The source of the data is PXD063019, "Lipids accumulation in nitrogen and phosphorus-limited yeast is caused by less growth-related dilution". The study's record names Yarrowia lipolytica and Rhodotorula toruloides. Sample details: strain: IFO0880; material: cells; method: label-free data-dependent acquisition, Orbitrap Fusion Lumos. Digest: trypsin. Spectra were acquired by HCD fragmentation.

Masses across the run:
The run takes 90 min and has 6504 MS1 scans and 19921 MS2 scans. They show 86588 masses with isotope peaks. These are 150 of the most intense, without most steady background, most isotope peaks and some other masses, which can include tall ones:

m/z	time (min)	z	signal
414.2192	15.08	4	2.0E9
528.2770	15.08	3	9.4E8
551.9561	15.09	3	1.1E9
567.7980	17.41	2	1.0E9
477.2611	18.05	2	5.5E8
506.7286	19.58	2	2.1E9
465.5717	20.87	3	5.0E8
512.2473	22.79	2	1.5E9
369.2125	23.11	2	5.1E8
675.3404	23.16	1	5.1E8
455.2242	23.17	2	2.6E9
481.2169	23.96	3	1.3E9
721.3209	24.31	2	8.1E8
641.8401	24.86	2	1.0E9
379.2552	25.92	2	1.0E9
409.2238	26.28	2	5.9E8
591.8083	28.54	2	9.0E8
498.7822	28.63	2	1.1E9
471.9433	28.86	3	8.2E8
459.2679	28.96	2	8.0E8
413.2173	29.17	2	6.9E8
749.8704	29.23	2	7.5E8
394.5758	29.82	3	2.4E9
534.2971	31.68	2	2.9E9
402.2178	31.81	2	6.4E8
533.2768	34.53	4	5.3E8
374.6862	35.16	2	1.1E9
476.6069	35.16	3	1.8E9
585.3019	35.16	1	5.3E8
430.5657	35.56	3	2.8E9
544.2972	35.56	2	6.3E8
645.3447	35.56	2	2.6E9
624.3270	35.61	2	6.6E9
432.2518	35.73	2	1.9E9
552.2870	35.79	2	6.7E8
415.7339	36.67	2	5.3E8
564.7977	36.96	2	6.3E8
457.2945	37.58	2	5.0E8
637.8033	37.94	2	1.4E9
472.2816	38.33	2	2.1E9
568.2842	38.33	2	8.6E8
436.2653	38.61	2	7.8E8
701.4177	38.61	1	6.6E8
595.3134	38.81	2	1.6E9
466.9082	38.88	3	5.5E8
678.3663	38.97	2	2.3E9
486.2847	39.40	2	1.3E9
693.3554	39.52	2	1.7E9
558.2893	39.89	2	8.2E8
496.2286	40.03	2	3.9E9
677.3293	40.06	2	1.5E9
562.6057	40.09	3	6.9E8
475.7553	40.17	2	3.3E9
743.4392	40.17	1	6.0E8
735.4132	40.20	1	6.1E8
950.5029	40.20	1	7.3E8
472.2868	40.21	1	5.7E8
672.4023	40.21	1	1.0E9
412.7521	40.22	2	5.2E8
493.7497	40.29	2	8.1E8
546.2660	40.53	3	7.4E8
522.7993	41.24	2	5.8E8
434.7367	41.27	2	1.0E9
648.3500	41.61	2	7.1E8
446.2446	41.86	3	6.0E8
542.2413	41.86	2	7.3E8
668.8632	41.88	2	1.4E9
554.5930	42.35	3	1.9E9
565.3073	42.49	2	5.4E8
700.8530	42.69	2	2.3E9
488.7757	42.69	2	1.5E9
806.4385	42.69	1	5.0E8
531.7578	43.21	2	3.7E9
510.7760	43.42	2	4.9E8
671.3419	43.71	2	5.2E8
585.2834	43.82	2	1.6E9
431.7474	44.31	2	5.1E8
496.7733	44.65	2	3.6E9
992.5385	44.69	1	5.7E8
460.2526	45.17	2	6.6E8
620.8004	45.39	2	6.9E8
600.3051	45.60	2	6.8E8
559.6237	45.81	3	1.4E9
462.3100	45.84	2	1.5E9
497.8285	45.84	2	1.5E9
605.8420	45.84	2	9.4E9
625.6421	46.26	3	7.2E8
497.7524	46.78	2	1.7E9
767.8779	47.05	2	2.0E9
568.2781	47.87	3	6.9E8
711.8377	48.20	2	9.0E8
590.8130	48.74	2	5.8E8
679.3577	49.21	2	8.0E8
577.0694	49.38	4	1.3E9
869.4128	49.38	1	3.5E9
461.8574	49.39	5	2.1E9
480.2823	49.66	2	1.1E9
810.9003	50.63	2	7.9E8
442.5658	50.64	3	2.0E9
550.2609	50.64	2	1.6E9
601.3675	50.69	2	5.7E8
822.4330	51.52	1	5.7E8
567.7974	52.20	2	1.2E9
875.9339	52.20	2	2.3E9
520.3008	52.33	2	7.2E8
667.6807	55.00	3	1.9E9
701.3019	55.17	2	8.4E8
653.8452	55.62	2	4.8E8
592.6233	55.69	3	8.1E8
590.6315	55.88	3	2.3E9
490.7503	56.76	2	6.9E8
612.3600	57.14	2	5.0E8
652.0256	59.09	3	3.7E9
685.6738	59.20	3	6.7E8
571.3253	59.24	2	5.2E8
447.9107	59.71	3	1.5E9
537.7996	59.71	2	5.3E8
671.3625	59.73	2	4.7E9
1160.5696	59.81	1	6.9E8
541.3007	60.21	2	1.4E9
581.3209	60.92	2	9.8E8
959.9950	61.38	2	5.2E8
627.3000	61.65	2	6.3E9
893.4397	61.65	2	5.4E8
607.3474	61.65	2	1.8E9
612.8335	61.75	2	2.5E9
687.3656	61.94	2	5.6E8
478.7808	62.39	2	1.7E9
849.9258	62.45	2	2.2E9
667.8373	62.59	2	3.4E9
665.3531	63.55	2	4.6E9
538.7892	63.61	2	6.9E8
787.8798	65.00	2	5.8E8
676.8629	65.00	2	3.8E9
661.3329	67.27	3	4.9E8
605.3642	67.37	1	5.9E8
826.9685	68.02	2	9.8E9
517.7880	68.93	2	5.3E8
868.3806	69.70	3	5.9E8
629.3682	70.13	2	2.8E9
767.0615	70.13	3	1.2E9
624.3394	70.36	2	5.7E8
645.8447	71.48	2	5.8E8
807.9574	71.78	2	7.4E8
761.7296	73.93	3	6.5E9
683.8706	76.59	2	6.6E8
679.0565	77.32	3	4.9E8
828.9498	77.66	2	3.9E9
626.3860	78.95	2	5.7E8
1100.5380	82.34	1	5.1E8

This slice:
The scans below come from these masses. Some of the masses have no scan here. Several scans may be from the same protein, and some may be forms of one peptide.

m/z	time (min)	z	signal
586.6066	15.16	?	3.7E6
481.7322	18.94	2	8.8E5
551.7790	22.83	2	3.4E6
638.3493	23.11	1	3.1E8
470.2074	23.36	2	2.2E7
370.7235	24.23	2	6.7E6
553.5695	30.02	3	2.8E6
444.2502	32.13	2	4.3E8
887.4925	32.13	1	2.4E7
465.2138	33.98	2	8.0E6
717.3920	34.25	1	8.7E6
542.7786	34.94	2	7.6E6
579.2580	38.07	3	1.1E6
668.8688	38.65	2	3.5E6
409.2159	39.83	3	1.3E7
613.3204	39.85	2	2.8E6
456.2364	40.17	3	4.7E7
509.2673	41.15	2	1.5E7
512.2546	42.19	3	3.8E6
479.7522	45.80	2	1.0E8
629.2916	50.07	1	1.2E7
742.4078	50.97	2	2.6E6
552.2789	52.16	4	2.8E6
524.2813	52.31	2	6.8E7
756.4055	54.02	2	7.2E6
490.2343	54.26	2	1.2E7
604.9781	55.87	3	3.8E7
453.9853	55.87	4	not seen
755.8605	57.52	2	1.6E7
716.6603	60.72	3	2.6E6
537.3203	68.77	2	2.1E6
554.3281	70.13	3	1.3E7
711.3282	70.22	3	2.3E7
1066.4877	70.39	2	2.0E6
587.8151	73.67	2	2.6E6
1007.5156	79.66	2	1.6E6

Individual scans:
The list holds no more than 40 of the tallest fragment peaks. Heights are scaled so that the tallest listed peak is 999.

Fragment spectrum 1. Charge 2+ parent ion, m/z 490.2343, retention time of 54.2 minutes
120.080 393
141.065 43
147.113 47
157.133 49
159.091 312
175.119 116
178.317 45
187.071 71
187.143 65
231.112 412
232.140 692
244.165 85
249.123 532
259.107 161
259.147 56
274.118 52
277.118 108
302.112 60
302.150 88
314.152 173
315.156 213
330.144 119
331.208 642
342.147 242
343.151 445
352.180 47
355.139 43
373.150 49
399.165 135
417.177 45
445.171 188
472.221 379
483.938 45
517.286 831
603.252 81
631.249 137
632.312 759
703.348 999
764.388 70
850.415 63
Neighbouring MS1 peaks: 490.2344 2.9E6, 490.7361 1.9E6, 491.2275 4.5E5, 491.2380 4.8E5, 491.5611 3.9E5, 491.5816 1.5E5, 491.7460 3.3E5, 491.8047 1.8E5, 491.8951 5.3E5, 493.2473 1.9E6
Peak labels: 175.119 (y1), 232.140 (y2), 331.208 (y3), 517.286 (y4), 259.147 (y4++), 632.312 (y5), 703.348 (y6), 352.180 (y6++), 850.415 (y7), 277.118 (b2), 259.107 (b2-H2O), 330.144 (b3-H2O), 445.171 (b4-H2O), 631.249 (b5-H2O), 249.123 (a2), 187.071 (int(AD)), 274.118 (int(DW-CO)), 302.112 (int(DW)), 373.150 (int(ADW)), 472.221 (int(ADWV)), 120.080 (immonium F), 159.091 (immonium W)
Rank 1: EFADWVGR 0.99
Source protein: RHTO0S23e00826g1_1 (RHTO0S_23e00826g, A0A061BGK8)

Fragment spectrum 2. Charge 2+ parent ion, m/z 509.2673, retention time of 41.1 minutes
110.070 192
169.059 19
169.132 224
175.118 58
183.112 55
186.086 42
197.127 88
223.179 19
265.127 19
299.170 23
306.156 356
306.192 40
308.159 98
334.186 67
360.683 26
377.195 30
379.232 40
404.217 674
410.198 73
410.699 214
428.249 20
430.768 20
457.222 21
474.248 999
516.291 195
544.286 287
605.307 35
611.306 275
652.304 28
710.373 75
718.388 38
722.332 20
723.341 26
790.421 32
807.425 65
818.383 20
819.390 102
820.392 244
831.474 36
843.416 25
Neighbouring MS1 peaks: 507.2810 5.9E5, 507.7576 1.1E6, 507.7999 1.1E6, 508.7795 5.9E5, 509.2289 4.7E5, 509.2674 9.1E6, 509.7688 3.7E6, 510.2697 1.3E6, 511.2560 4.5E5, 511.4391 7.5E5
Peak labels: 175.118 (y1), 306.156 (y2), 377.195 (y3), 474.248 (y4), 611.306 (y5), 710.373 (y6), 807.425 (y7), 404.217 (y7++), 308.159 (b3), 544.286 (b5), 843.416 (b8), 457.222 (y4-NH3), 183.112 (a2), 516.291 (a5), 169.132 (int(VP-CO)), 197.127 (int(VP)), 334.186 (int(PVH)), 110.070 (immonium H)
Rank 1: (-17.03)-QVPVHPAMR 0.99
Source protein: Pyridoxal phosphate phosphatase PHOSPHO2 (Rt10032_c04g1740, A0A511KBH6)

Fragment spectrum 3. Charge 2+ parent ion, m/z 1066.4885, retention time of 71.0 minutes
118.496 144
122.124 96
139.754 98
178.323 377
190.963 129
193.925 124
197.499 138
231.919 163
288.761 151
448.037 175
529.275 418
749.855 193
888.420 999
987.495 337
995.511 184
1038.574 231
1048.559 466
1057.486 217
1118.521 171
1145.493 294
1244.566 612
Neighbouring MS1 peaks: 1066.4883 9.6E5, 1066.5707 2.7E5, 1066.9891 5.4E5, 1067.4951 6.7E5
Peak labels: 529.275 (y4), 888.420 (y7), 987.495 (y8), 1118.521 (y9), 749.855 (y13++), 1145.493 (b10), 1244.566 (b11), 1057.486 (precursor-H2O++)
Rank 1: YLELDDAGHMVPFDQPER 0.90
Source protein: Carboxypeptidase (AAT19DRAFT_15894, A0A2T0A546)

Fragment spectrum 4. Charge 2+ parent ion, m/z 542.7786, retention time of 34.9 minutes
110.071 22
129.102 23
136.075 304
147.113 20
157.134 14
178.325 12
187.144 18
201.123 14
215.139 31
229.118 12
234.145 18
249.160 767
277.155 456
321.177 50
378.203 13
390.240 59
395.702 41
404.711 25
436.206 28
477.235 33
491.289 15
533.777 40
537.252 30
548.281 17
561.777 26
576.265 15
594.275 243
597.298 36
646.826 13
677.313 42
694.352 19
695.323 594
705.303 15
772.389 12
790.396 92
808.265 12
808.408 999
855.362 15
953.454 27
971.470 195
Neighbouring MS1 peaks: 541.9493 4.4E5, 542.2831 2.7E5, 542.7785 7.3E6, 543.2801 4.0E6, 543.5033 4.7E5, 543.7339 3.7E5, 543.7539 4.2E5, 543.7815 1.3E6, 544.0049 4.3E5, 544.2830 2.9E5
Peak labels: 147.113 (y1), 234.145 (y2), 321.177 (y3), 436.206 (y4), 537.252 (y5), 594.275 (y6), 695.323 (y7), 808.408 (y8), 404.711 (y8++), 971.470 (y9), 277.155 (b2), 390.240 (b3), 491.289 (b4), 129.102 (y1-H2O), 576.265 (y6-H2O), 677.313 (y7-H2O), 790.396 (y8-H2O), 395.702 (y8-H2O++), 953.454 (y9-H2O), 477.235 (y9-H2O++), 249.160 (a2), 533.777 (precursor-H2O++), 187.144 (int(LT-CO)), 215.139 (int(LT)), 378.203 (int(YLT)), 136.075 (immonium Y)
Rank 1: LYLTGTDSSK 0.99
Source protein: Alpha/Beta hydrolase fold (FGENESH: predicted gene_5.615, A0A0K3CBT0)

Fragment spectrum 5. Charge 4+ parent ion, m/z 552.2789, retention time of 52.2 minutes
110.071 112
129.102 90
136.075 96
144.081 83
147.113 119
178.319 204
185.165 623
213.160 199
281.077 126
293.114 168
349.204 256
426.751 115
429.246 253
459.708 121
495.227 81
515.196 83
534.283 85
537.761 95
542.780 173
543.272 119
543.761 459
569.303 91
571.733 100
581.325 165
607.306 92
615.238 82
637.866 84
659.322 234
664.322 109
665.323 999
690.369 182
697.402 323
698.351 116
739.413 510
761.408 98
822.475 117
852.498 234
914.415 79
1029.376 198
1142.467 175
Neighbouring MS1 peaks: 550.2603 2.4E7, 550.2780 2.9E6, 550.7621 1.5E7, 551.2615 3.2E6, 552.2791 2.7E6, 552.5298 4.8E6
Peak labels: 147.113 (y1), 569.303 (y5), 739.413 (y7), 852.498 (y8), 426.751 (y8++), 690.369 (y13++), 607.306 (y17+++), 665.323 (y19+++), 698.351 (y20+++), 213.160 (b2), 129.102 (y1-H2O), 185.165 (a2), 110.071 (immonium H)
Rank 1: LVSSSDHTPN(+0.98)SDLLGLHEGVK 0.80
Source protein: GrpE protein homolog (FGENESH: predicted gene_6.96, A0A0K3CEG9), if the peptide is right

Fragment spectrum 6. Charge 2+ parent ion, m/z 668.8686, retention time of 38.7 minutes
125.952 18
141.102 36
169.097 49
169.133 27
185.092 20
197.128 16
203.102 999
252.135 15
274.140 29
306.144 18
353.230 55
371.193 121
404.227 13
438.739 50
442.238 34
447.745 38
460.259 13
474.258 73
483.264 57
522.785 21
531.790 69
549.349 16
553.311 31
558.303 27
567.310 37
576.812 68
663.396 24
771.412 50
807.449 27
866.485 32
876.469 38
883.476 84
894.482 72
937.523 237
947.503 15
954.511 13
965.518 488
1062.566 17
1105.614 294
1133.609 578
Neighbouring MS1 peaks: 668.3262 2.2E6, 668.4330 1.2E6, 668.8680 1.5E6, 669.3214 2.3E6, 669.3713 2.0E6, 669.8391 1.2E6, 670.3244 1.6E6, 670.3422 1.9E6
Peak labels: 883.476 (y9), 442.238 (y9++), 954.511 (y10), 576.812 (y12++), 1105.614 (b12)
Rank 1: LAPTAPLAGQGQGR 0.40
Source protein: Mitochondrial distribution and morphology protein 34 (MDM34, A0A511KJR1), if the peptide is right

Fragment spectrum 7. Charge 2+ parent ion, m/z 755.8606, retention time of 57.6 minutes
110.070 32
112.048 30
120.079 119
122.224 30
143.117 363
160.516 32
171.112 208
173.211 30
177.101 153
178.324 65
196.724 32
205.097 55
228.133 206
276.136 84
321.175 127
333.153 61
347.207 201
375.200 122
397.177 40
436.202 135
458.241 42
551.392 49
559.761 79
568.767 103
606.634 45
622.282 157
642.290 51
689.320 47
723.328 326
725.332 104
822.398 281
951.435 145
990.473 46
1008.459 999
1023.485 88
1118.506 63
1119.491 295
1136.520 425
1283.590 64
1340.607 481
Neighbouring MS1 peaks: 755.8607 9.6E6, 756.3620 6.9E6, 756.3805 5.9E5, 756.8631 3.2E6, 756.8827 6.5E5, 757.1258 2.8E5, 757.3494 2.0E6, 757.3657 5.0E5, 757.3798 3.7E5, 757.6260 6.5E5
Peak labels: 321.175 (y3), 436.202 (y4), 622.282 (y5), 723.328 (y6), 822.398 (y7), 951.435 (y8), 1008.459 (y9), 1136.520 (y10), 568.767 (y10++), 1283.590 (y11), 642.290 (y11++), 1340.607 (y12), 171.112 (b2), 228.133 (b3), 375.200 (b4), 689.320 (b7), 1118.506 (y10-H2O), 1119.491 (y10-NH3), 559.761 (y10-H2O++), 143.117 (a2), 347.207 (a4), 177.101 (int(GF-CO)), 205.097 (int(GF)), 276.136 (int(FQ)), 333.153 (int(GFQ)), 120.079 (immonium F)
Rank 1: AVGFQGEVTWDSSK 0.99
Source protein: GDP-L-fucose synthase (FGENESH: predicted gene_10.264, A0A0K3CQT2)

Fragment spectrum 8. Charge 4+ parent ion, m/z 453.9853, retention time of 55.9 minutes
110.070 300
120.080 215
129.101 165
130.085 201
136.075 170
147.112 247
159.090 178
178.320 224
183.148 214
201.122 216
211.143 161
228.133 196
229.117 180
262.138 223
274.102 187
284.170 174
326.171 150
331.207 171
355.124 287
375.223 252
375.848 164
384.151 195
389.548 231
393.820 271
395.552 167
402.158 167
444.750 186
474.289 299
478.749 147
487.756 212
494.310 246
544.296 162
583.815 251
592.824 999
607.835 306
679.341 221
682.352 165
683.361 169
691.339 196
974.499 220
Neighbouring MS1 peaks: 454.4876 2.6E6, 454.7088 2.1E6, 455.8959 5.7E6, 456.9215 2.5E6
Peak labels: 147.112 (y1), 284.170 (y2), 494.310 (y4), 974.499 (y8), 487.756 (y8++), 544.296 (y9++), 592.824 (y10++), 395.552 (y10+++), 402.158 (b5), 129.101 (y1-H2O), 130.085 (y1-NH3), 478.749 (y8-H2O++), 583.815 (y10-H2O++), 384.151 (b5-H2O), 183.148 (int(PL-CO)), 201.122 (int(DL-CO)), 211.143 (int(PL)), 228.133 (int(LN)), 229.117 (int(DL)), 274.102 (int(SAD)), 326.171 (int(PLD)), 691.339 (int(PLDLDH)), 110.070 (immonium H)
Rank 1: AGSADLNPLDLDHPIHK 0.90
Source protein: Mitochondrial ribosomal subunit protein-domain containing protein (FGENESH: predicted gene_7.317, A0A0K3CLH9)

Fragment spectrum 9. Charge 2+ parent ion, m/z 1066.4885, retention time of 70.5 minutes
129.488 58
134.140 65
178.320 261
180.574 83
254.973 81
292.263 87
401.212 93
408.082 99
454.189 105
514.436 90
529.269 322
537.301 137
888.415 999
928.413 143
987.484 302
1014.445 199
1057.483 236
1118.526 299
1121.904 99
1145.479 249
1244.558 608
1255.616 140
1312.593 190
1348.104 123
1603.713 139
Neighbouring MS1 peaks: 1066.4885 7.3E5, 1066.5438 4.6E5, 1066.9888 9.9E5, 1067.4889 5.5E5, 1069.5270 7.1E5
Same precursor as scan 3. Shared peaks include scan 3's b10, b11, y4, y7, y8 and y9.
Peak labels: 401.212 (y3), 529.269 (y4), 888.415 (y7), 987.484 (y8), 1118.526 (y9), 1312.593 (y11), 928.413 (y16++), 1014.445 (b9), 1145.479 (b10), 1244.558 (b11), 1603.713 (b14), 1057.483 (precursor-H2O++)
Rank 1: YLELDDAGHMVPFDQPER 0.90
Source protein: Carboxypeptidase (AAT19DRAFT_15894, A0A2T0A546)

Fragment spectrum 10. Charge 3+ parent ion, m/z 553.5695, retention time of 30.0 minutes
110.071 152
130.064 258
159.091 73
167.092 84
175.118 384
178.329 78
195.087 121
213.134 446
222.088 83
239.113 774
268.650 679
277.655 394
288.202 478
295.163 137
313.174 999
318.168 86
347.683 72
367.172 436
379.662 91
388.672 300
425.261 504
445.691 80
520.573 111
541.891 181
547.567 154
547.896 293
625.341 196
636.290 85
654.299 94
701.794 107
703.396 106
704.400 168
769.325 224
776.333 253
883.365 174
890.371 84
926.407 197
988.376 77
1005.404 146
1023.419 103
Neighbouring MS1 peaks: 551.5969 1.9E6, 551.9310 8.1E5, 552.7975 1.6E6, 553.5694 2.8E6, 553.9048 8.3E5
Peak labels: 175.118 (y1), 288.202 (y2), 425.261 (y3), 213.134 (y3++), 277.655 (y4++), 625.341 (y5), 313.174 (y5++), 776.333 (y6), 388.672 (y6++), 890.371 (y7), 445.691 (y7++), 1005.404 (y8), 239.113 (b2), 367.172 (b3), 654.299 (b5), 769.325 (b6), 883.365 (b7), 268.650 (y4-H2O++), 379.662 (y6-H2O++), 988.376 (y8-NH3), 701.794 (y11-H2O++), 636.290 (b5-H2O), 547.567 (precursor-H2O+++), 547.896 (precursor-NH3+++), 110.071 (immonium H), 159.091 (immonium W)
Rank 1: THQWTDNC(+47.98)AEHLR 0.90
Source protein: Pyridoxal phosphate phosphatase PHOSPHO2 (Rt10032_c04g1740, A0A511KBH6)

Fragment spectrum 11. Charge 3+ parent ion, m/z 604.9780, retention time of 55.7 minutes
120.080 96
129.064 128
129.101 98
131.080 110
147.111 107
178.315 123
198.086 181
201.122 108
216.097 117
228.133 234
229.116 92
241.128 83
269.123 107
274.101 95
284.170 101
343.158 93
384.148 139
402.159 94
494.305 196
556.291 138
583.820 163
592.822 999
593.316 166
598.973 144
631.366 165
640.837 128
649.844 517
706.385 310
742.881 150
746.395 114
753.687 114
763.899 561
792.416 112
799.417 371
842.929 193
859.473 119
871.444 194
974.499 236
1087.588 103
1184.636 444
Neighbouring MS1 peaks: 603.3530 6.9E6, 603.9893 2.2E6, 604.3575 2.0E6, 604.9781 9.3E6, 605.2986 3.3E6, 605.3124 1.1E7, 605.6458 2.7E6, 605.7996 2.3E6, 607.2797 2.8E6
The same neutral mass as scan 8, at another charge and at about the same time. Shared peaks include that scan's b5, y1, y2, y4, y8 and y10++.
Peak labels: 147.111 (y1), 284.170 (y2), 494.305 (y4), 631.366 (y5), 746.395 (y6), 859.473 (y7), 974.499 (y8), 1087.588 (y9), 1184.636 (y10), 592.822 (y10++), 649.844 (y11++), 706.385 (y12++), 763.899 (y13++), 799.417 (y14++), 842.929 (y15++), 871.444 (y16++), 129.064 (b2), 216.097 (b3), 402.159 (b5), 129.101 (y1-H2O), 583.820 (y10-H2O++), 640.837 (y11-H2O++), 198.086 (b3-H2O), 269.123 (b4-H2O), 384.148 (b5-H2O), 598.973 (precursor-H2O+++), 201.122 (int(DL-CO)), 228.133 (int(LN)), 229.116 (int(DL)), 274.101 (int(SAD)), 343.158 (int(DLN))
Rank 1: AGSADLNPLDLDHPIHK 0.99
Source protein: Mitochondrial ribosomal subunit protein-domain containing protein (FGENESH: predicted gene_7.317, A0A0K3CLH9)

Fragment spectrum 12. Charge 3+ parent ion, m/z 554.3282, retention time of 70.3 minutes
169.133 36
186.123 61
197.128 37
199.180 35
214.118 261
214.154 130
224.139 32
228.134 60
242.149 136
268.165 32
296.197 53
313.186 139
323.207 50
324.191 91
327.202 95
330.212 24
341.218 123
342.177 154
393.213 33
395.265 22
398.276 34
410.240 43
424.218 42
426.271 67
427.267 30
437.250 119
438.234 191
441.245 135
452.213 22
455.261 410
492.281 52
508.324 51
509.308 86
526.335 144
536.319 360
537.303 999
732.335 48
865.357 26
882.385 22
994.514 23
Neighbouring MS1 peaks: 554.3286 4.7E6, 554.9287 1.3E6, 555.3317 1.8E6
Peak labels: no assignments
Rank 1: none found

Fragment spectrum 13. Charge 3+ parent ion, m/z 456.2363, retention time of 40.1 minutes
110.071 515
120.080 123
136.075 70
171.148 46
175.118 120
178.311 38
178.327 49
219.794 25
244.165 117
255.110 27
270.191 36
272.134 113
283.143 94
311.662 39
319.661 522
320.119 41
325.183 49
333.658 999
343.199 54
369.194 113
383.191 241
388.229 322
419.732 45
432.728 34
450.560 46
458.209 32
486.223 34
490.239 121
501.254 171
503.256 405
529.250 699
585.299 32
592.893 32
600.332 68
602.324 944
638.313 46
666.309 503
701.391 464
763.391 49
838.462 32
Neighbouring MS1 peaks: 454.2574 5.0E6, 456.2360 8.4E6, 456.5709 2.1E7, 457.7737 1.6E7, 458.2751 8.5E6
Peak labels: 175.118 (y1), 388.229 (y3), 503.256 (y4), 602.324 (y5), 701.391 (y6), 419.732 (y7++), 272.134 (b2), 458.209 (b3), 529.250 (b4), 666.309 (b5), 333.658 (b5++), 383.191 (b6++), 432.728 (b7++), 490.239 (b8++), 585.299 (y5-NH3), 255.110 (b2-NH3), 501.254 (a4), 638.313 (a5), 450.560 (precursor-NH3+++), 110.071 (immonium H)
Rank 1: RDWAHVVDVNR 0.99
Source protein: RHTO0S23e00826g1_1 (RHTO0S_23e00826g, A0A061BGK8)

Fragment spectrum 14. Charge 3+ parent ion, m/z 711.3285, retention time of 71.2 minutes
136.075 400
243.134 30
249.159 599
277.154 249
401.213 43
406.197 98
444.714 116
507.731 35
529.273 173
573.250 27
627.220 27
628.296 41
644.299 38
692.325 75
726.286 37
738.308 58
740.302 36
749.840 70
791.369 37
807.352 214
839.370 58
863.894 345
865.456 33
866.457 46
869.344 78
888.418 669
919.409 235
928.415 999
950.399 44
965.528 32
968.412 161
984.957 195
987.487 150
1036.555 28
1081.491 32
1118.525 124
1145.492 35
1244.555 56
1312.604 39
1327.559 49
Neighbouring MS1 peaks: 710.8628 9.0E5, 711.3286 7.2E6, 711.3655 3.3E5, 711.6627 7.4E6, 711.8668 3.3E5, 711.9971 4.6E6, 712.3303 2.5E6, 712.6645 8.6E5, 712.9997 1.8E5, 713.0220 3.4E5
Same neutral mass as scan 3, at another charge and at about the same time. Shared peaks include scan 3's b10, b11, y4, y7, y8, y9 and y13++.
Peak labels: 401.213 (y3), 529.273 (y4), 644.299 (y5), 791.369 (y6), 888.418 (y7), 444.714 (y7++), 987.487 (y8), 1118.525 (y9), 628.296 (y10++), 1312.604 (y11), 692.325 (y12++), 749.840 (y13++), 807.352 (y14++), 863.894 (y15++), 928.415 (y16++), 984.957 (y17++), 277.154 (b2), 406.197 (b3), 507.731 (b9++), 1145.492 (b10), 573.250 (b10++), 1244.555 (b11), 919.409 (y16-H2O++), 249.159 (a2), 243.134 (int(LE)), 136.075 (immonium Y)
Rank 1: YLELDDAGHMVPFDQPER 0.99
Source protein: Carboxypeptidase (AAT19DRAFT_15894, A0A2T0A546)

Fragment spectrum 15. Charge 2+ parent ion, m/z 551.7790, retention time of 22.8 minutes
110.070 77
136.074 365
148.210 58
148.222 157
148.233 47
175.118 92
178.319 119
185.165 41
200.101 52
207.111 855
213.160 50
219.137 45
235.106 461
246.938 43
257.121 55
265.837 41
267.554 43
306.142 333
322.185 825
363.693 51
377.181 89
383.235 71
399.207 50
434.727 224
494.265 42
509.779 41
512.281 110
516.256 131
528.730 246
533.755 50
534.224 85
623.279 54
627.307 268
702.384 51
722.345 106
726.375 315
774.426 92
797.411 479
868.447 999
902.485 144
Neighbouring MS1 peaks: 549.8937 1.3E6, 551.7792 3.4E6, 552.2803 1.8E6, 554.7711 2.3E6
Peak labels: 383.235 (y3), 512.281 (y4), 627.307 (y5), 726.375 (y6), 363.693 (y6++), 797.411 (y7), 399.207 (y7++), 868.447 (y8), 434.727 (y8++), 516.256 (y9++), 235.106 (b2), 306.142 (b3), 377.181 (b4), 494.265 (y4-H2O), 207.111 (a2), 110.070 (immonium H), 136.074 (immonium Y)
Rank 1: AYAAVDEHVK 0.99
Source protein: Ribose-5-phosphate isomerase (FGENESH: predicted gene_3.472, A0A0K3CC83)

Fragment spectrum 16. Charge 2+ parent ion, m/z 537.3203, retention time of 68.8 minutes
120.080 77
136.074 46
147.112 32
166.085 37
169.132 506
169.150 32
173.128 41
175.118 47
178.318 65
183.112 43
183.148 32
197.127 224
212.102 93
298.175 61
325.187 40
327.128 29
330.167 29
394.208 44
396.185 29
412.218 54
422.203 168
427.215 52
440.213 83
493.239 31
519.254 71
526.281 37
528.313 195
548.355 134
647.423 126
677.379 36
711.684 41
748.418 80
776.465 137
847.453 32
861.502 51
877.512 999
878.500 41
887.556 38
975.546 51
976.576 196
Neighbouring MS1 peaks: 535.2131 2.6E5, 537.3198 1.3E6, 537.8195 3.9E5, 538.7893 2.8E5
Peak labels: 175.118 (y1), 548.355 (y4), 647.423 (y5), 776.465 (y6), 877.512 (y7), 976.576 (y8), 197.127 (b2), 298.175 (b3), 427.215 (b4), 526.281 (b5), 169.132 (a2), 528.313 (precursor-H2O++), 330.167 (int(VTE)), 120.080 (immonium F)
Rank 1: PVTEVFILR 0.99
Source protein: BY PROTMAP: gi|342321207|gb|EGU13142.1| Mitochondrial outer membrane protein IML2 [Rhodotorula glutinis ATCC 204091] (FGENESH: predicted gene_12.109, A0A0K3CM87)

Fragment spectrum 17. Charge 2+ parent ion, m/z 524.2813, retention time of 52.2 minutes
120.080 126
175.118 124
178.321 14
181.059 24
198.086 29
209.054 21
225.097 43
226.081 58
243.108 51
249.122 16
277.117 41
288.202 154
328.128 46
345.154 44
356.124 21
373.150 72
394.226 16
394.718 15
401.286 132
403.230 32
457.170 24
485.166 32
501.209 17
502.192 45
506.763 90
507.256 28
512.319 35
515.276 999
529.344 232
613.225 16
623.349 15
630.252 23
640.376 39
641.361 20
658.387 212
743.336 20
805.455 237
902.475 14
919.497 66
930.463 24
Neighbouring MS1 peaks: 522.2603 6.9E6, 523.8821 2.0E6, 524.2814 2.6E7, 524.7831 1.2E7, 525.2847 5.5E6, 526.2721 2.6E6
Peak labels: 175.118 (y1), 288.202 (y2), 401.286 (y3), 529.344 (y4), 658.387 (y5), 805.455 (y6), 403.230 (y6++), 919.497 (y7), 243.108 (b2), 512.319 (y4-NH3), 640.376 (y5-H2O), 641.361 (y5-NH3), 394.226 (y6-H2O++), 394.718 (y6-NH3++), 902.475 (y7-NH3), 225.097 (b2-H2O), 226.081 (b2-NH3), 373.150 (b3-NH3), 501.209 (b4-H2O), 502.192 (b4-NH3), 630.252 (b5-NH3), 743.336 (b6-NH3), 515.276 (precursor-H2O++), 249.122 (int(FE-CO)), 277.117 (int(FE)), 120.080 (immonium F)
Rank 1: QNFEQILR 0.99
Source protein: BY PROTMAP: gi|472580707|gb|EMS18485.1| Pol II transcription elongation factor [Rhodosporidium toruloides NP11] gi|647402933|emb|CDR49121.1| RHTO0S23e01068g1_1 [Rhodosporidium toruloides] (FGENESH: predicted gene_1.53, A0A0K3C6C1)

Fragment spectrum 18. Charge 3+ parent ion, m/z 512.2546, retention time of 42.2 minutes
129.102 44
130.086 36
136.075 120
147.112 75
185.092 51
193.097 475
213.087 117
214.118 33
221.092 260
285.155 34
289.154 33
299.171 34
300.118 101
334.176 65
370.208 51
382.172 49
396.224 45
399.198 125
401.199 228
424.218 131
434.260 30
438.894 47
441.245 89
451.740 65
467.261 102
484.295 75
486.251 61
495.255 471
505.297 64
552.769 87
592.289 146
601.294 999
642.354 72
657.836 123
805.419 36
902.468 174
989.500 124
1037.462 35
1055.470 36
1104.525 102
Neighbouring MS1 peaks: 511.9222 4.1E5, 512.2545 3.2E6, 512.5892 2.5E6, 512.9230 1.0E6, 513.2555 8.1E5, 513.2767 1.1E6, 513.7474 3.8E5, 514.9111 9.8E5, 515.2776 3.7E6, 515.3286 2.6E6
Peak labels: 147.112 (y1), 434.260 (y4), 505.297 (y5), 642.354 (y6), 805.419 (y7), 902.468 (y8), 451.740 (y8++), 989.500 (y9), 495.255 (y9++), 1104.525 (y10), 552.769 (y10++), 601.294 (y11++), 401.199 (y11+++), 657.836 (y12++), 438.894 (y12+++), 221.092 (b2), 334.176 (b3), 129.102 (y1-H2O), 130.086 (y1-NH3), 486.251 (y9-H2O++), 592.289 (y11-H2O++), 193.097 (a2), 185.092 (int(SP)), 213.087 (int(PD)), 300.118 (int(PDS)), 136.075 (immonium Y)
Rank 1: GYLPDSPYHASTVK 0.99
Source protein: BY PROTMAP: gi|472584028|gb|EMS21644.1| Zn(2)-C6 fungal-type transcription factor [Rhodosporidium toruloides NP11] gi|647400331|emb|CDR45718.1| RHTO0S11e03620g1_1 [Rhodosporidium toruloides] (FGENESH: predicted gene_3.137, A0A0K3CBC1)

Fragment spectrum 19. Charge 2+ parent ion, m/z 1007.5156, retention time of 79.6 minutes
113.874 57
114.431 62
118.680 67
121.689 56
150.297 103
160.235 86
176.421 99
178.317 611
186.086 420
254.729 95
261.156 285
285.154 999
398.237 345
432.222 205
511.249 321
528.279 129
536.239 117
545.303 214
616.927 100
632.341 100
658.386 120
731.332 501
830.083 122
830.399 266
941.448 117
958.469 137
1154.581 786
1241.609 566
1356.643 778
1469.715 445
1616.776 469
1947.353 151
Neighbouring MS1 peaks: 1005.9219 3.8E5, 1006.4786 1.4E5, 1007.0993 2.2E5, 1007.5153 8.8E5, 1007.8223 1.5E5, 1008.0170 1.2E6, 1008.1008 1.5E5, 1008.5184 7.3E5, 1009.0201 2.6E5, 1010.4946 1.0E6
Peak labels: 261.156 (y3), 511.249 (y5), 731.332 (y7), 830.399 (y8), 958.469 (y9), 1154.581 (y11), 1241.609 (y12), 1356.643 (y13), 1469.715 (y14), 1616.776 (y15), 186.086 (b2), 285.154 (b3), 398.237 (b4), 545.303 (b5), 658.386 (b6), 528.279 (b5-NH3)
Rank 1: ANVIFLDSPVQVGYSYGGK 0.99
Source protein: Carboxypeptidase (AAT19DRAFT_15894, A0A2T0A546)

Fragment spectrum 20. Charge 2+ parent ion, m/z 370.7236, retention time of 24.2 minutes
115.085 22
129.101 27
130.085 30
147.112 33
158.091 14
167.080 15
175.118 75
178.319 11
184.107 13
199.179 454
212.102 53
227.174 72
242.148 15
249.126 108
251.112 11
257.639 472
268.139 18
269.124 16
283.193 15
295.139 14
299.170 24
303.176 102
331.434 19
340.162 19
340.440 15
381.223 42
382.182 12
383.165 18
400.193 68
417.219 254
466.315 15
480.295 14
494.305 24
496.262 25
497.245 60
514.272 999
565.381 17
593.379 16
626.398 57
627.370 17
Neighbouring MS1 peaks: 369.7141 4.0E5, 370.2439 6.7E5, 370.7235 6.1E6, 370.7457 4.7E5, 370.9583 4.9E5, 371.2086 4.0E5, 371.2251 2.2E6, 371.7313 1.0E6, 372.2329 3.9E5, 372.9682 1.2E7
Peak labels: 175.118 (y1), 303.176 (y3), 417.219 (y4), 514.272 (y5), 257.639 (y5++), 227.174 (b2), 158.091 (y1-NH3), 400.193 (y4-NH3), 497.245 (y5-NH3), 249.126 (y5-NH3++), 199.179 (a2), 184.107 (int(PN-CO)), 212.102 (int(PN)), 269.124 (int(PNG)), 340.162 (int(PNGA))
Rank 1: LLPNGAR 0.70
Source protein: RHTO0S07e09010g1_1 (RHTO0S_07e09010g, A0A061B8D5), if the peptide is right

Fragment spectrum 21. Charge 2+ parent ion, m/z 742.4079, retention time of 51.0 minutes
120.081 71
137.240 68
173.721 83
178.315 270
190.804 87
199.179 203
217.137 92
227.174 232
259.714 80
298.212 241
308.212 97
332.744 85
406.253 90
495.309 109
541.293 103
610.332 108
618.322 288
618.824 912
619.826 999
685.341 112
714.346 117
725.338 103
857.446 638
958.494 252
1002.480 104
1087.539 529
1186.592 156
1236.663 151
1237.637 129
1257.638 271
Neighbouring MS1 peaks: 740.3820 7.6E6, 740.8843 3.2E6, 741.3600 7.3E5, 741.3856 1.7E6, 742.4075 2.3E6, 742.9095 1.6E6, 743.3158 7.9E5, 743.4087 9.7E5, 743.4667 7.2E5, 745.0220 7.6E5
Peak labels: 857.446 (y9), 958.494 (y10), 1087.539 (y11), 1186.592 (y12), 1257.638 (y13), 227.174 (b2), 298.212 (b3), 199.179 (a2)
Rank 1: ILAVETPEGAGATVR 0.90
Source protein: a variant or close relative of Mitochondrial distribution and morphology protein 34 (MDM34, A0A511KJR1)

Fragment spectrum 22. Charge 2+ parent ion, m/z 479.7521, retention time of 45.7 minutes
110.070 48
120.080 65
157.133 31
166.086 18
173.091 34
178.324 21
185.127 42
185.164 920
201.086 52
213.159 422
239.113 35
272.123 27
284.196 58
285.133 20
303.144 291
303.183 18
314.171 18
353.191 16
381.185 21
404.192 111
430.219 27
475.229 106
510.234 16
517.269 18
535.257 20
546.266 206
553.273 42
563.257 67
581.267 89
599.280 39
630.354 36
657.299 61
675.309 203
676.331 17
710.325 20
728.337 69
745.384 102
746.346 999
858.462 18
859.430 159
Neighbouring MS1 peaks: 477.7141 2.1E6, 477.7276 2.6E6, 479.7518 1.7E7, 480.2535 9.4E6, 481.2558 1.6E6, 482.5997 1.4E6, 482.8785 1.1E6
Peak labels: 166.086 (y1), 303.144 (y2), 404.192 (y3), 475.229 (y4), 546.266 (y5), 675.309 (y6), 746.346 (y7), 859.430 (y8), 430.219 (y8++), 213.159 (b2), 284.196 (b3), 285.133 (y2-H2O), 657.299 (y6-H2O), 728.337 (y7-H2O), 185.164 (a2), 157.133 (int(LA-CO)), 173.091 (int(AT)), 185.127 (int(LA)), 201.086 (int(AE)), 239.113 (int(TH)), 272.123 (int(AEA)), 314.171 (int(LAE)), 381.185 (int(AATH)), 110.070 (immonium H), 120.080 (immonium F)
Rank 1: VLAEAATHF 0.99
Source protein: Ribose-5-phosphate isomerase (FGENESH: predicted gene_3.472, A0A0K3CC83)

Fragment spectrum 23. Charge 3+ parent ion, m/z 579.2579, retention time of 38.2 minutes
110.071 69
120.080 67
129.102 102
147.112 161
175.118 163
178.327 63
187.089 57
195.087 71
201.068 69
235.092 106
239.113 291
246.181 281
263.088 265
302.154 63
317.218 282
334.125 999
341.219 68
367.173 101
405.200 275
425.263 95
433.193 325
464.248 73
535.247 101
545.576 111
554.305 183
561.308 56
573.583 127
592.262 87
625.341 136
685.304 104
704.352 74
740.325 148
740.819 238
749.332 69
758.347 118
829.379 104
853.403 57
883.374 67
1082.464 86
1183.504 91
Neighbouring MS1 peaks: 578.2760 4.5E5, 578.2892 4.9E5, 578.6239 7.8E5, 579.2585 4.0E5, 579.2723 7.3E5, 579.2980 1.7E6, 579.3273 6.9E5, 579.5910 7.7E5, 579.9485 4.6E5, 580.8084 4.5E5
Relative to scan 10, the neutral mass is about 77.07 Da heavier. Shared peaks include scan 10's b2, b3, b7, y1, y3 and y5. Moved by the same mass: that scan's y6 to 853.403, y8 to 1082.464.
Peak labels: 175.118 (y1), 425.263 (y3), 554.305 (y4), 625.341 (y5), 853.403 (y6), 1082.464 (y8), 1183.504 (y9), 592.262 (y9++), 685.304 (y10++), 749.332 (y11++), 545.576 (y12+++), 239.113 (b2), 367.173 (b3), 883.374 (b7), 740.325 (y11-H2O++), 740.819 (y11-NH3++), 535.247 (b4-H2O), 573.583 (precursor-NH3+++), 110.071 (immonium H)
Rank 1: THQWTDNC(+125.05)AEHLR 0.99
Source protein: Pyridoxal phosphate phosphatase PHOSPHO2 (Rt10032_c04g1740, A0A511KBH6)

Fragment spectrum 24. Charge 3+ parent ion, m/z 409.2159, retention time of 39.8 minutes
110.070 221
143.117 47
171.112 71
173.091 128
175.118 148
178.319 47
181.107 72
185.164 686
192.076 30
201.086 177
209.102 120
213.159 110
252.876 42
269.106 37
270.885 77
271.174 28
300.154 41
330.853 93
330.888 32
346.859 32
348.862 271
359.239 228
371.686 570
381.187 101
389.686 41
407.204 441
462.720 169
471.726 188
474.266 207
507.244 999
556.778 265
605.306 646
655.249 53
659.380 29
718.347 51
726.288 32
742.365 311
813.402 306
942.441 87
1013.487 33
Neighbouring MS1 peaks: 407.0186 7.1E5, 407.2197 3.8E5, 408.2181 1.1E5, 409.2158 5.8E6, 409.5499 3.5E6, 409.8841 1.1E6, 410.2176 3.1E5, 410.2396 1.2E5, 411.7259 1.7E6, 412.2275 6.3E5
Peak labels: 175.118 (y1), 359.239 (y3), 474.266 (y4), 605.306 (y5), 742.365 (y6), 371.686 (y6++), 813.402 (y7), 407.204 (y7++), 942.441 (y8), 471.726 (y8++), 1013.487 (y9), 507.244 (y9++), 556.778 (y10++), 213.159 (b2), 271.174 (y2-NH3), 462.720 (y8-H2O++), 185.164 (a2), 143.117 (int(VA-CO)), 171.112 (int(VA)), 173.091 (int(AE-CO)), 181.107 (int(AH-CO)), 201.086 (int(AE)), 209.102 (int(AH)), 269.106 (int(HM)), 300.154 (int(VAE)), 110.070 (immonium H)
Rank 1: LVAEAHMDALR 0.99
Source protein: glucan 1,3-beta-glucosidase (FGENESH: predicted gene_4.41, A0A0K3C9I2)

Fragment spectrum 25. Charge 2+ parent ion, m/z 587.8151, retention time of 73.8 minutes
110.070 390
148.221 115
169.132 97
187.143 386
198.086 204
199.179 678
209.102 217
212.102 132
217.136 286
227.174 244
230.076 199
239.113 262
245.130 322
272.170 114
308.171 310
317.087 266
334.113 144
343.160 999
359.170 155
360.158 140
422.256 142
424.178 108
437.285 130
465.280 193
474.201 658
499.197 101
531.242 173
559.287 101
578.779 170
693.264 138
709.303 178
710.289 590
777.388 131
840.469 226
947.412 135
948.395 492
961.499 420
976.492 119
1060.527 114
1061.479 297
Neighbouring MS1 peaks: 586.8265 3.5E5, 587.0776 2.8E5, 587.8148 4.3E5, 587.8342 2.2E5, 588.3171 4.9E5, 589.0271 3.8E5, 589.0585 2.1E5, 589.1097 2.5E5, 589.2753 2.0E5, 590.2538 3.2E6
Peak labels: no assignments
Rank 1: no reliable match

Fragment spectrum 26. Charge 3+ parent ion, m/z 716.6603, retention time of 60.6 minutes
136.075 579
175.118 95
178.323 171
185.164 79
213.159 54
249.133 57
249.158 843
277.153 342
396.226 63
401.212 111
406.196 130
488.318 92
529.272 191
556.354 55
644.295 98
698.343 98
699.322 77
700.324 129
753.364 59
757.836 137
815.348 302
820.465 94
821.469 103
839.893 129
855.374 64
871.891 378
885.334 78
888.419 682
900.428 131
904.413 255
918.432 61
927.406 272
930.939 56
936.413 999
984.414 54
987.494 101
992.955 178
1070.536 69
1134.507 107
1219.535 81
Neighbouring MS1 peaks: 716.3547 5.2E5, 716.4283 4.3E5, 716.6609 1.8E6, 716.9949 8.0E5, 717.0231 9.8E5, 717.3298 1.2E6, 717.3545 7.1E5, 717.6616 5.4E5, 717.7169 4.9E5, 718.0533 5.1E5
Relative to scan 14, the neutral mass is about 16.00 Da heavier. Recurring here: scan 14's b2, b3, y3, y4, y5, y7 and y8. Moved by the same mass, divided by the ion's charge: scan 14's y12++ to 700.324, y13++ to 757.836, y14++ to 815.348, y15++ to 871.891, y16++ to 936.413.
Peak labels: 175.118 (y1), 401.212 (y3), 529.272 (y4), 644.295 (y5), 888.419 (y7), 987.494 (y8), 700.324 (y12++), 757.836 (y13++), 815.348 (y14++), 871.891 (y15++), 936.413 (y16++), 992.955 (y17++), 277.153 (b2), 406.196 (b3), 839.893 (y15-CH4SO++), 904.413 (y16-CH4SO++), 927.406 (y16-H2O++), 249.158 (a2), 136.075 (immonium Y)
Rank 1: YLELDDAGHM(+15.99)VPFDQPER 0.99
Source protein: Carboxypeptidase (AAT19DRAFT_15894, A0A2T0A546)

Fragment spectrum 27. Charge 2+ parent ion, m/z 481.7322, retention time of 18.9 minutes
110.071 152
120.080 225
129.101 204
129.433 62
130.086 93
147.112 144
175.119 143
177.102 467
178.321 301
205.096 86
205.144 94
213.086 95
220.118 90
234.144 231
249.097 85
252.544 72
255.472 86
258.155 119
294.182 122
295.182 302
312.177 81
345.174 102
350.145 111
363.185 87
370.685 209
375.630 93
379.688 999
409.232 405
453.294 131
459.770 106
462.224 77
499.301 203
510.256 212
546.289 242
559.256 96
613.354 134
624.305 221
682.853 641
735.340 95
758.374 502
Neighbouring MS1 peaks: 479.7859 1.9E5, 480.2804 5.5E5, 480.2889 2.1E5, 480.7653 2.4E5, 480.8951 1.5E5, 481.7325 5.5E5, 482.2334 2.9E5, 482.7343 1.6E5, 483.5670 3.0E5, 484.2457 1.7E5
Peak labels: 175.119 (y1), 312.177 (y2), 409.232 (y3), 546.289 (y4), 758.374 (y6), 379.688 (y6++), 205.096 (b2), 370.685 (y6-H2O++), 177.102 (a2), 213.086 (int(PD)), 350.145 (int(PDH)), 110.071 (immonium H), 120.080 (immonium F)
Rank 1: GFPDHPHR 0.99
Source protein: Mitochondrial distribution and morphology protein 34 (MDM34, A0A511KJR1)

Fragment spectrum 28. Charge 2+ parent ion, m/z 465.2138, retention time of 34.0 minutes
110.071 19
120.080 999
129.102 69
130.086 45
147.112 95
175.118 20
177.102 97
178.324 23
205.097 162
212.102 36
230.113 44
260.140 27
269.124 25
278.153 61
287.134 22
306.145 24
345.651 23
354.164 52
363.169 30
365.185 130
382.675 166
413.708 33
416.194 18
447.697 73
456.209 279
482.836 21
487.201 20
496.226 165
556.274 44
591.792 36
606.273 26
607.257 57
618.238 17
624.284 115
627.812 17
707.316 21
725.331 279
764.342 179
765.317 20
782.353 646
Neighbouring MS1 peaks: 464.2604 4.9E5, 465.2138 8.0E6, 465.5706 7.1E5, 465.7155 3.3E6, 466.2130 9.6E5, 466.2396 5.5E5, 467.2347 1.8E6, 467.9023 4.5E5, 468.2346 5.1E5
Peak labels: 147.112 (y1), 278.153 (y2), 365.185 (y3), 496.226 (y4), 624.284 (y5), 725.331 (y6), 363.169 (y6++), 782.353 (y7), 205.097 (b2), 306.145 (b3), 129.102 (y1-H2O), 130.086 (y1-NH3), 260.140 (y2-H2O), 606.273 (y5-H2O), 607.257 (y5-NH3), 707.316 (y6-H2O), 354.164 (y6-H2O++), 764.342 (y7-H2O), 382.675 (y7-H2O++), 416.194 (b4-H2O), 177.102 (a2), 456.209 (precursor-H2O++), 212.102 (int(TQ-H2O)), 230.113 (int(TQ)), 269.124 (int(GTQ-H2O)), 287.134 (int(GTQ)), 120.080 (immonium F)
Rank 1: FGTQMSMK 0.99
Source protein: BY PROTMAP: gi|342320639|gb|EGU12578.1| Hob3p [Rhodotorula glutinis ATCC 204091] (FGENESH: predicted gene_1.128, A0A0K3C6I6)

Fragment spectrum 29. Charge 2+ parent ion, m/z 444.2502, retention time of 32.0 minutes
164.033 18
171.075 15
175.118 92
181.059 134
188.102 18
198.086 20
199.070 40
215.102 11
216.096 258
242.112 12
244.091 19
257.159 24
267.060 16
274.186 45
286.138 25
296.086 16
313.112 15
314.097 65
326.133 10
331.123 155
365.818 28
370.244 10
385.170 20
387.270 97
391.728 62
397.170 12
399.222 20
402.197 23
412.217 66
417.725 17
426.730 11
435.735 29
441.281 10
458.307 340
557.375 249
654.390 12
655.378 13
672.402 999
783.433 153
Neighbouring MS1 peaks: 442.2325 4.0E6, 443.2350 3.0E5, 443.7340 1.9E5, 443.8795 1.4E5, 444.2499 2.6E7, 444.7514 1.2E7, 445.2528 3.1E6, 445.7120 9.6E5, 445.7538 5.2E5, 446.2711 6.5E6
Peak labels: 175.118 (y1), 274.186 (y2), 387.270 (y3), 458.307 (y4), 557.375 (y5), 672.402 (y6), 216.096 (b2), 331.123 (b3), 257.159 (y2-NH3), 370.244 (y3-NH3), 441.281 (y4-NH3), 654.390 (y6-H2O), 655.378 (y6-NH3), 783.433 (y7-NH3), 391.728 (y7-H2O++), 198.086 (b2-H2O), 199.070 (b2-NH3), 313.112 (b3-H2O), 314.097 (b3-NH3), 188.102 (a2), 435.735 (precursor-NH3++), 215.102 (int(DV)), 244.091 (int(QD)), 286.138 (int(DVA)), 399.222 (int(DVAL))
Rank 1: SQDVALVR 0.99
Source protein: Pyridoxal phosphate phosphatase PHOSPHO2 (Rt10032_c04g1740, A0A511KBH6)

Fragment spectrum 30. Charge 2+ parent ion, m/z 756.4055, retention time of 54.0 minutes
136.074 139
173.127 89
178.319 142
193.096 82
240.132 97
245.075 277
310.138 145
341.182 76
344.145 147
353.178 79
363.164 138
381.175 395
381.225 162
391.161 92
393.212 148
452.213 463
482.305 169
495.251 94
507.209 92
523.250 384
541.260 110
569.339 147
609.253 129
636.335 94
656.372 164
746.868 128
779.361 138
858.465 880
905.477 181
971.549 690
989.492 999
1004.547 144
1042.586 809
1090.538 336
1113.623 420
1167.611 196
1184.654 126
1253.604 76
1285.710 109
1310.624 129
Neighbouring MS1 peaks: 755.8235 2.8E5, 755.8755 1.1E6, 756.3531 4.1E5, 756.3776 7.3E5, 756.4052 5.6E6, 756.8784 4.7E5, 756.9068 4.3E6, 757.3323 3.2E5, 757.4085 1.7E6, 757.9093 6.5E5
Peak labels: 482.305 (y4), 569.339 (y5), 656.372 (y6), 858.465 (y8), 971.549 (y9), 1042.586 (y10), 1113.623 (y11), 1184.654 (y12), 1285.710 (y13), 541.260 (b6), 310.138 (b3-H2O), 381.175 (b4-H2O), 452.213 (b5-H2O), 523.250 (b6-H2O), 636.335 (b7-H2O), 341.182 (int(PTAA))
Rank 1: EPTAAALTTSSPLPR 0.99
Source protein: E3 ubiquitin-protein ligase listerin (FGENESH: predicted gene_7.520, A0A0K3CF04)

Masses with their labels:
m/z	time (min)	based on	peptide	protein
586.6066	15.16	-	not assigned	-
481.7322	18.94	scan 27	GFPDHPHR	MDM34
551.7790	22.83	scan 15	AYAAVDEHVK	Ribose-5-phosphate isomerase (A0A0K3CC83)
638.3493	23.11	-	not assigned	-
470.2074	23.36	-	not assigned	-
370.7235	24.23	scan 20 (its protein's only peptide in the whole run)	LLPNGAR (uncertain)	RHTO0S07e09010g1_1 (A0A061B8D5), if the peptide is right (rests on one peptide)
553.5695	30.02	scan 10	THQWTDNC(+47.98)AEHLR	Pyridoxal phosphate phosphatase PHOSPHO2 (A0A511KBH6)
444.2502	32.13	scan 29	SQDVALVR	Pyridoxal phosphate phosphatase PHOSPHO2 (A0A511KBH6)
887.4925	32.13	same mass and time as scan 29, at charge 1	SQDVALVR	Pyridoxal phosphate phosphatase PHOSPHO2 (A0A511KBH6)
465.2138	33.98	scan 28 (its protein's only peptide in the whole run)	FGTQMSMK	BY PROTMAP: gi|342320639|gb|EGU12578.1| Hob3p [Rhodotorula glutinis ATCC 204091] (A0A0K3C6I6) (rests on one peptide)
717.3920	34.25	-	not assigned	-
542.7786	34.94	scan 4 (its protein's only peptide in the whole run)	LYLTGTDSSK	Alpha/Beta hydrolase fold (A0A0K3CBT0) (rests on one peptide)
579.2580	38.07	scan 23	THQWTDNC(+125.05)AEHLR	Pyridoxal phosphate phosphatase PHOSPHO2 (A0A511KBH6)
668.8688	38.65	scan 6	LAPTAPLAGQGQGR (only a guess)	MDM34, if the peptide is right
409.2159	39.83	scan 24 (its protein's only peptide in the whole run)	LVAEAHMDALR	glucan 1,3-beta-glucosidase (A0A0K3C9I2) (rests on one peptide)
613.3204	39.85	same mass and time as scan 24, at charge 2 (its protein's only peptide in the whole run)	LVAEAHMDALR	glucan 1,3-beta-glucosidase (A0A0K3C9I2) (rests on one peptide)
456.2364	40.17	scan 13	RDWAHVVDVNR	RHTO0S23e00826g1_1 (A0A061BGK8)
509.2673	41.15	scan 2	(-17.03)-QVPVHPAMR	Pyridoxal phosphate phosphatase PHOSPHO2 (A0A511KBH6)
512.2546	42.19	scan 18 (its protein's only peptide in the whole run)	GYLPDSPYHASTVK	BY PROTMAP: gi|472584028|gb|EMS21644.1| Zn(2)-C6 fungal-type transcription factor [Rhodosporidium toruloides NP11] gi|647400331|emb|CDR45718.1| RHTO0S11e03620g1_1 [Rhodosporidium toruloides] (A0A0K3CBC1) (rests on one peptide)
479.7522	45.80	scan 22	VLAEAATHF	Ribose-5-phosphate isomerase (A0A0K3CC83)
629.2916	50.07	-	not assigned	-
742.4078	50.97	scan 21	ILAVETPEGAGATVR	a variant or close relative of MDM34
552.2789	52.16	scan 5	LVSSSDHTPN(+0.98)SDLLGLHEGVK (uncertain)	GrpE protein homolog (A0A0K3CEG9), if the peptide is right
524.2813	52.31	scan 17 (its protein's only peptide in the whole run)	QNFEQILR	BY PROTMAP: gi|472580707|gb|EMS18485.1| Pol II transcription elongation factor [Rhodosporidium toruloides NP11] gi|647402933|emb|CDR49121.1| RHTO0S23e01068g1_1 [Rhodosporidium toruloides] (A0A0K3C6C1) (rests on one peptide)
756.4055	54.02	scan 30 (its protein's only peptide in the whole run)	EPTAAALTTSSPLPR	E3 ubiquitin-protein ligase listerin (A0A0K3CF04) (rests on one peptide)
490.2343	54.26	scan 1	EFADWVGR	RHTO0S23e00826g1_1 (A0A061BGK8)
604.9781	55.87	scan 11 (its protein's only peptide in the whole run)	AGSADLNPLDLDHPIHK	Mitochondrial ribosomal subunit protein-domain containing protein (A0A0K3CLH9) (rests on one peptide)
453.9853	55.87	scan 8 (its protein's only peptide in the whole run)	AGSADLNPLDLDHPIHK	Mitochondrial ribosomal subunit protein-domain containing protein (A0A0K3CLH9) (rests on one peptide)
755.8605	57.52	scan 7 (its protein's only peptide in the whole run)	AVGFQGEVTWDSSK	GDP-L-fucose synthase (A0A0K3CQT2) (rests on one peptide)
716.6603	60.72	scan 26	YLELDDAGHM(+15.99)VPFDQPER	Carboxypeptidase (A0A2T0A546)
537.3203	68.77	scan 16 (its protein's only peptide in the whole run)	PVTEVFILR	BY PROTMAP: gi|342321207|gb|EGU13142.1| Mitochondrial outer membrane protein IML2 [Rhodotorula glutinis ATCC 204091] (A0A0K3CM87) (rests on one peptide)
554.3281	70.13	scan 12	not assigned	-
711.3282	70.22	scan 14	YLELDDAGHMVPFDQPER	Carboxypeptidase (A0A2T0A546)
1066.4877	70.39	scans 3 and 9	YLELDDAGHMVPFDQPER	Carboxypeptidase (A0A2T0A546)
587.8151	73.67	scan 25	not assigned	-
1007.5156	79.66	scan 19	ANVIFLDSPVQVGYSYGGK	Carboxypeptidase (A0A2T0A546)

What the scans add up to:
- Scans 1 and 13: 2 peptides of RHTO0S23e00826g1_1 (RHTO0S_23e00826g, A0A061BGK8). These scans cover residues 266-276 and 449-456 of its 1274 residues.
- Scans 2, 10, 23 and 29: 3 peptides of Pyridoxal phosphate phosphatase PHOSPHO2 (Rt10032_c04g1740, A0A511KBH6). These scans cover residues 70-82, 100-108 and 227-234 of its 275 residues.
- Scans 3, 9, 14, 19 and 26: 2 peptides of Carboxypeptidase (AAT19DRAFT_15894, A0A2T0A546). These scans cover residues 179-197 and 545-562 of its 577 residues.
- Scans 15 and 22: 2 peptides of Ribose-5-phosphate isomerase (FGENESH: predicted gene_3.472, A0A0K3CC83). These scans cover residues 87-96 and 187-195 of its 335 residues.
- Scans 21 and 27: 2 peptides of Mitochondrial distribution and morphology protein 34 (MDM34, A0A511KJR1) or of its close relatives. Scan 6 may belong here too.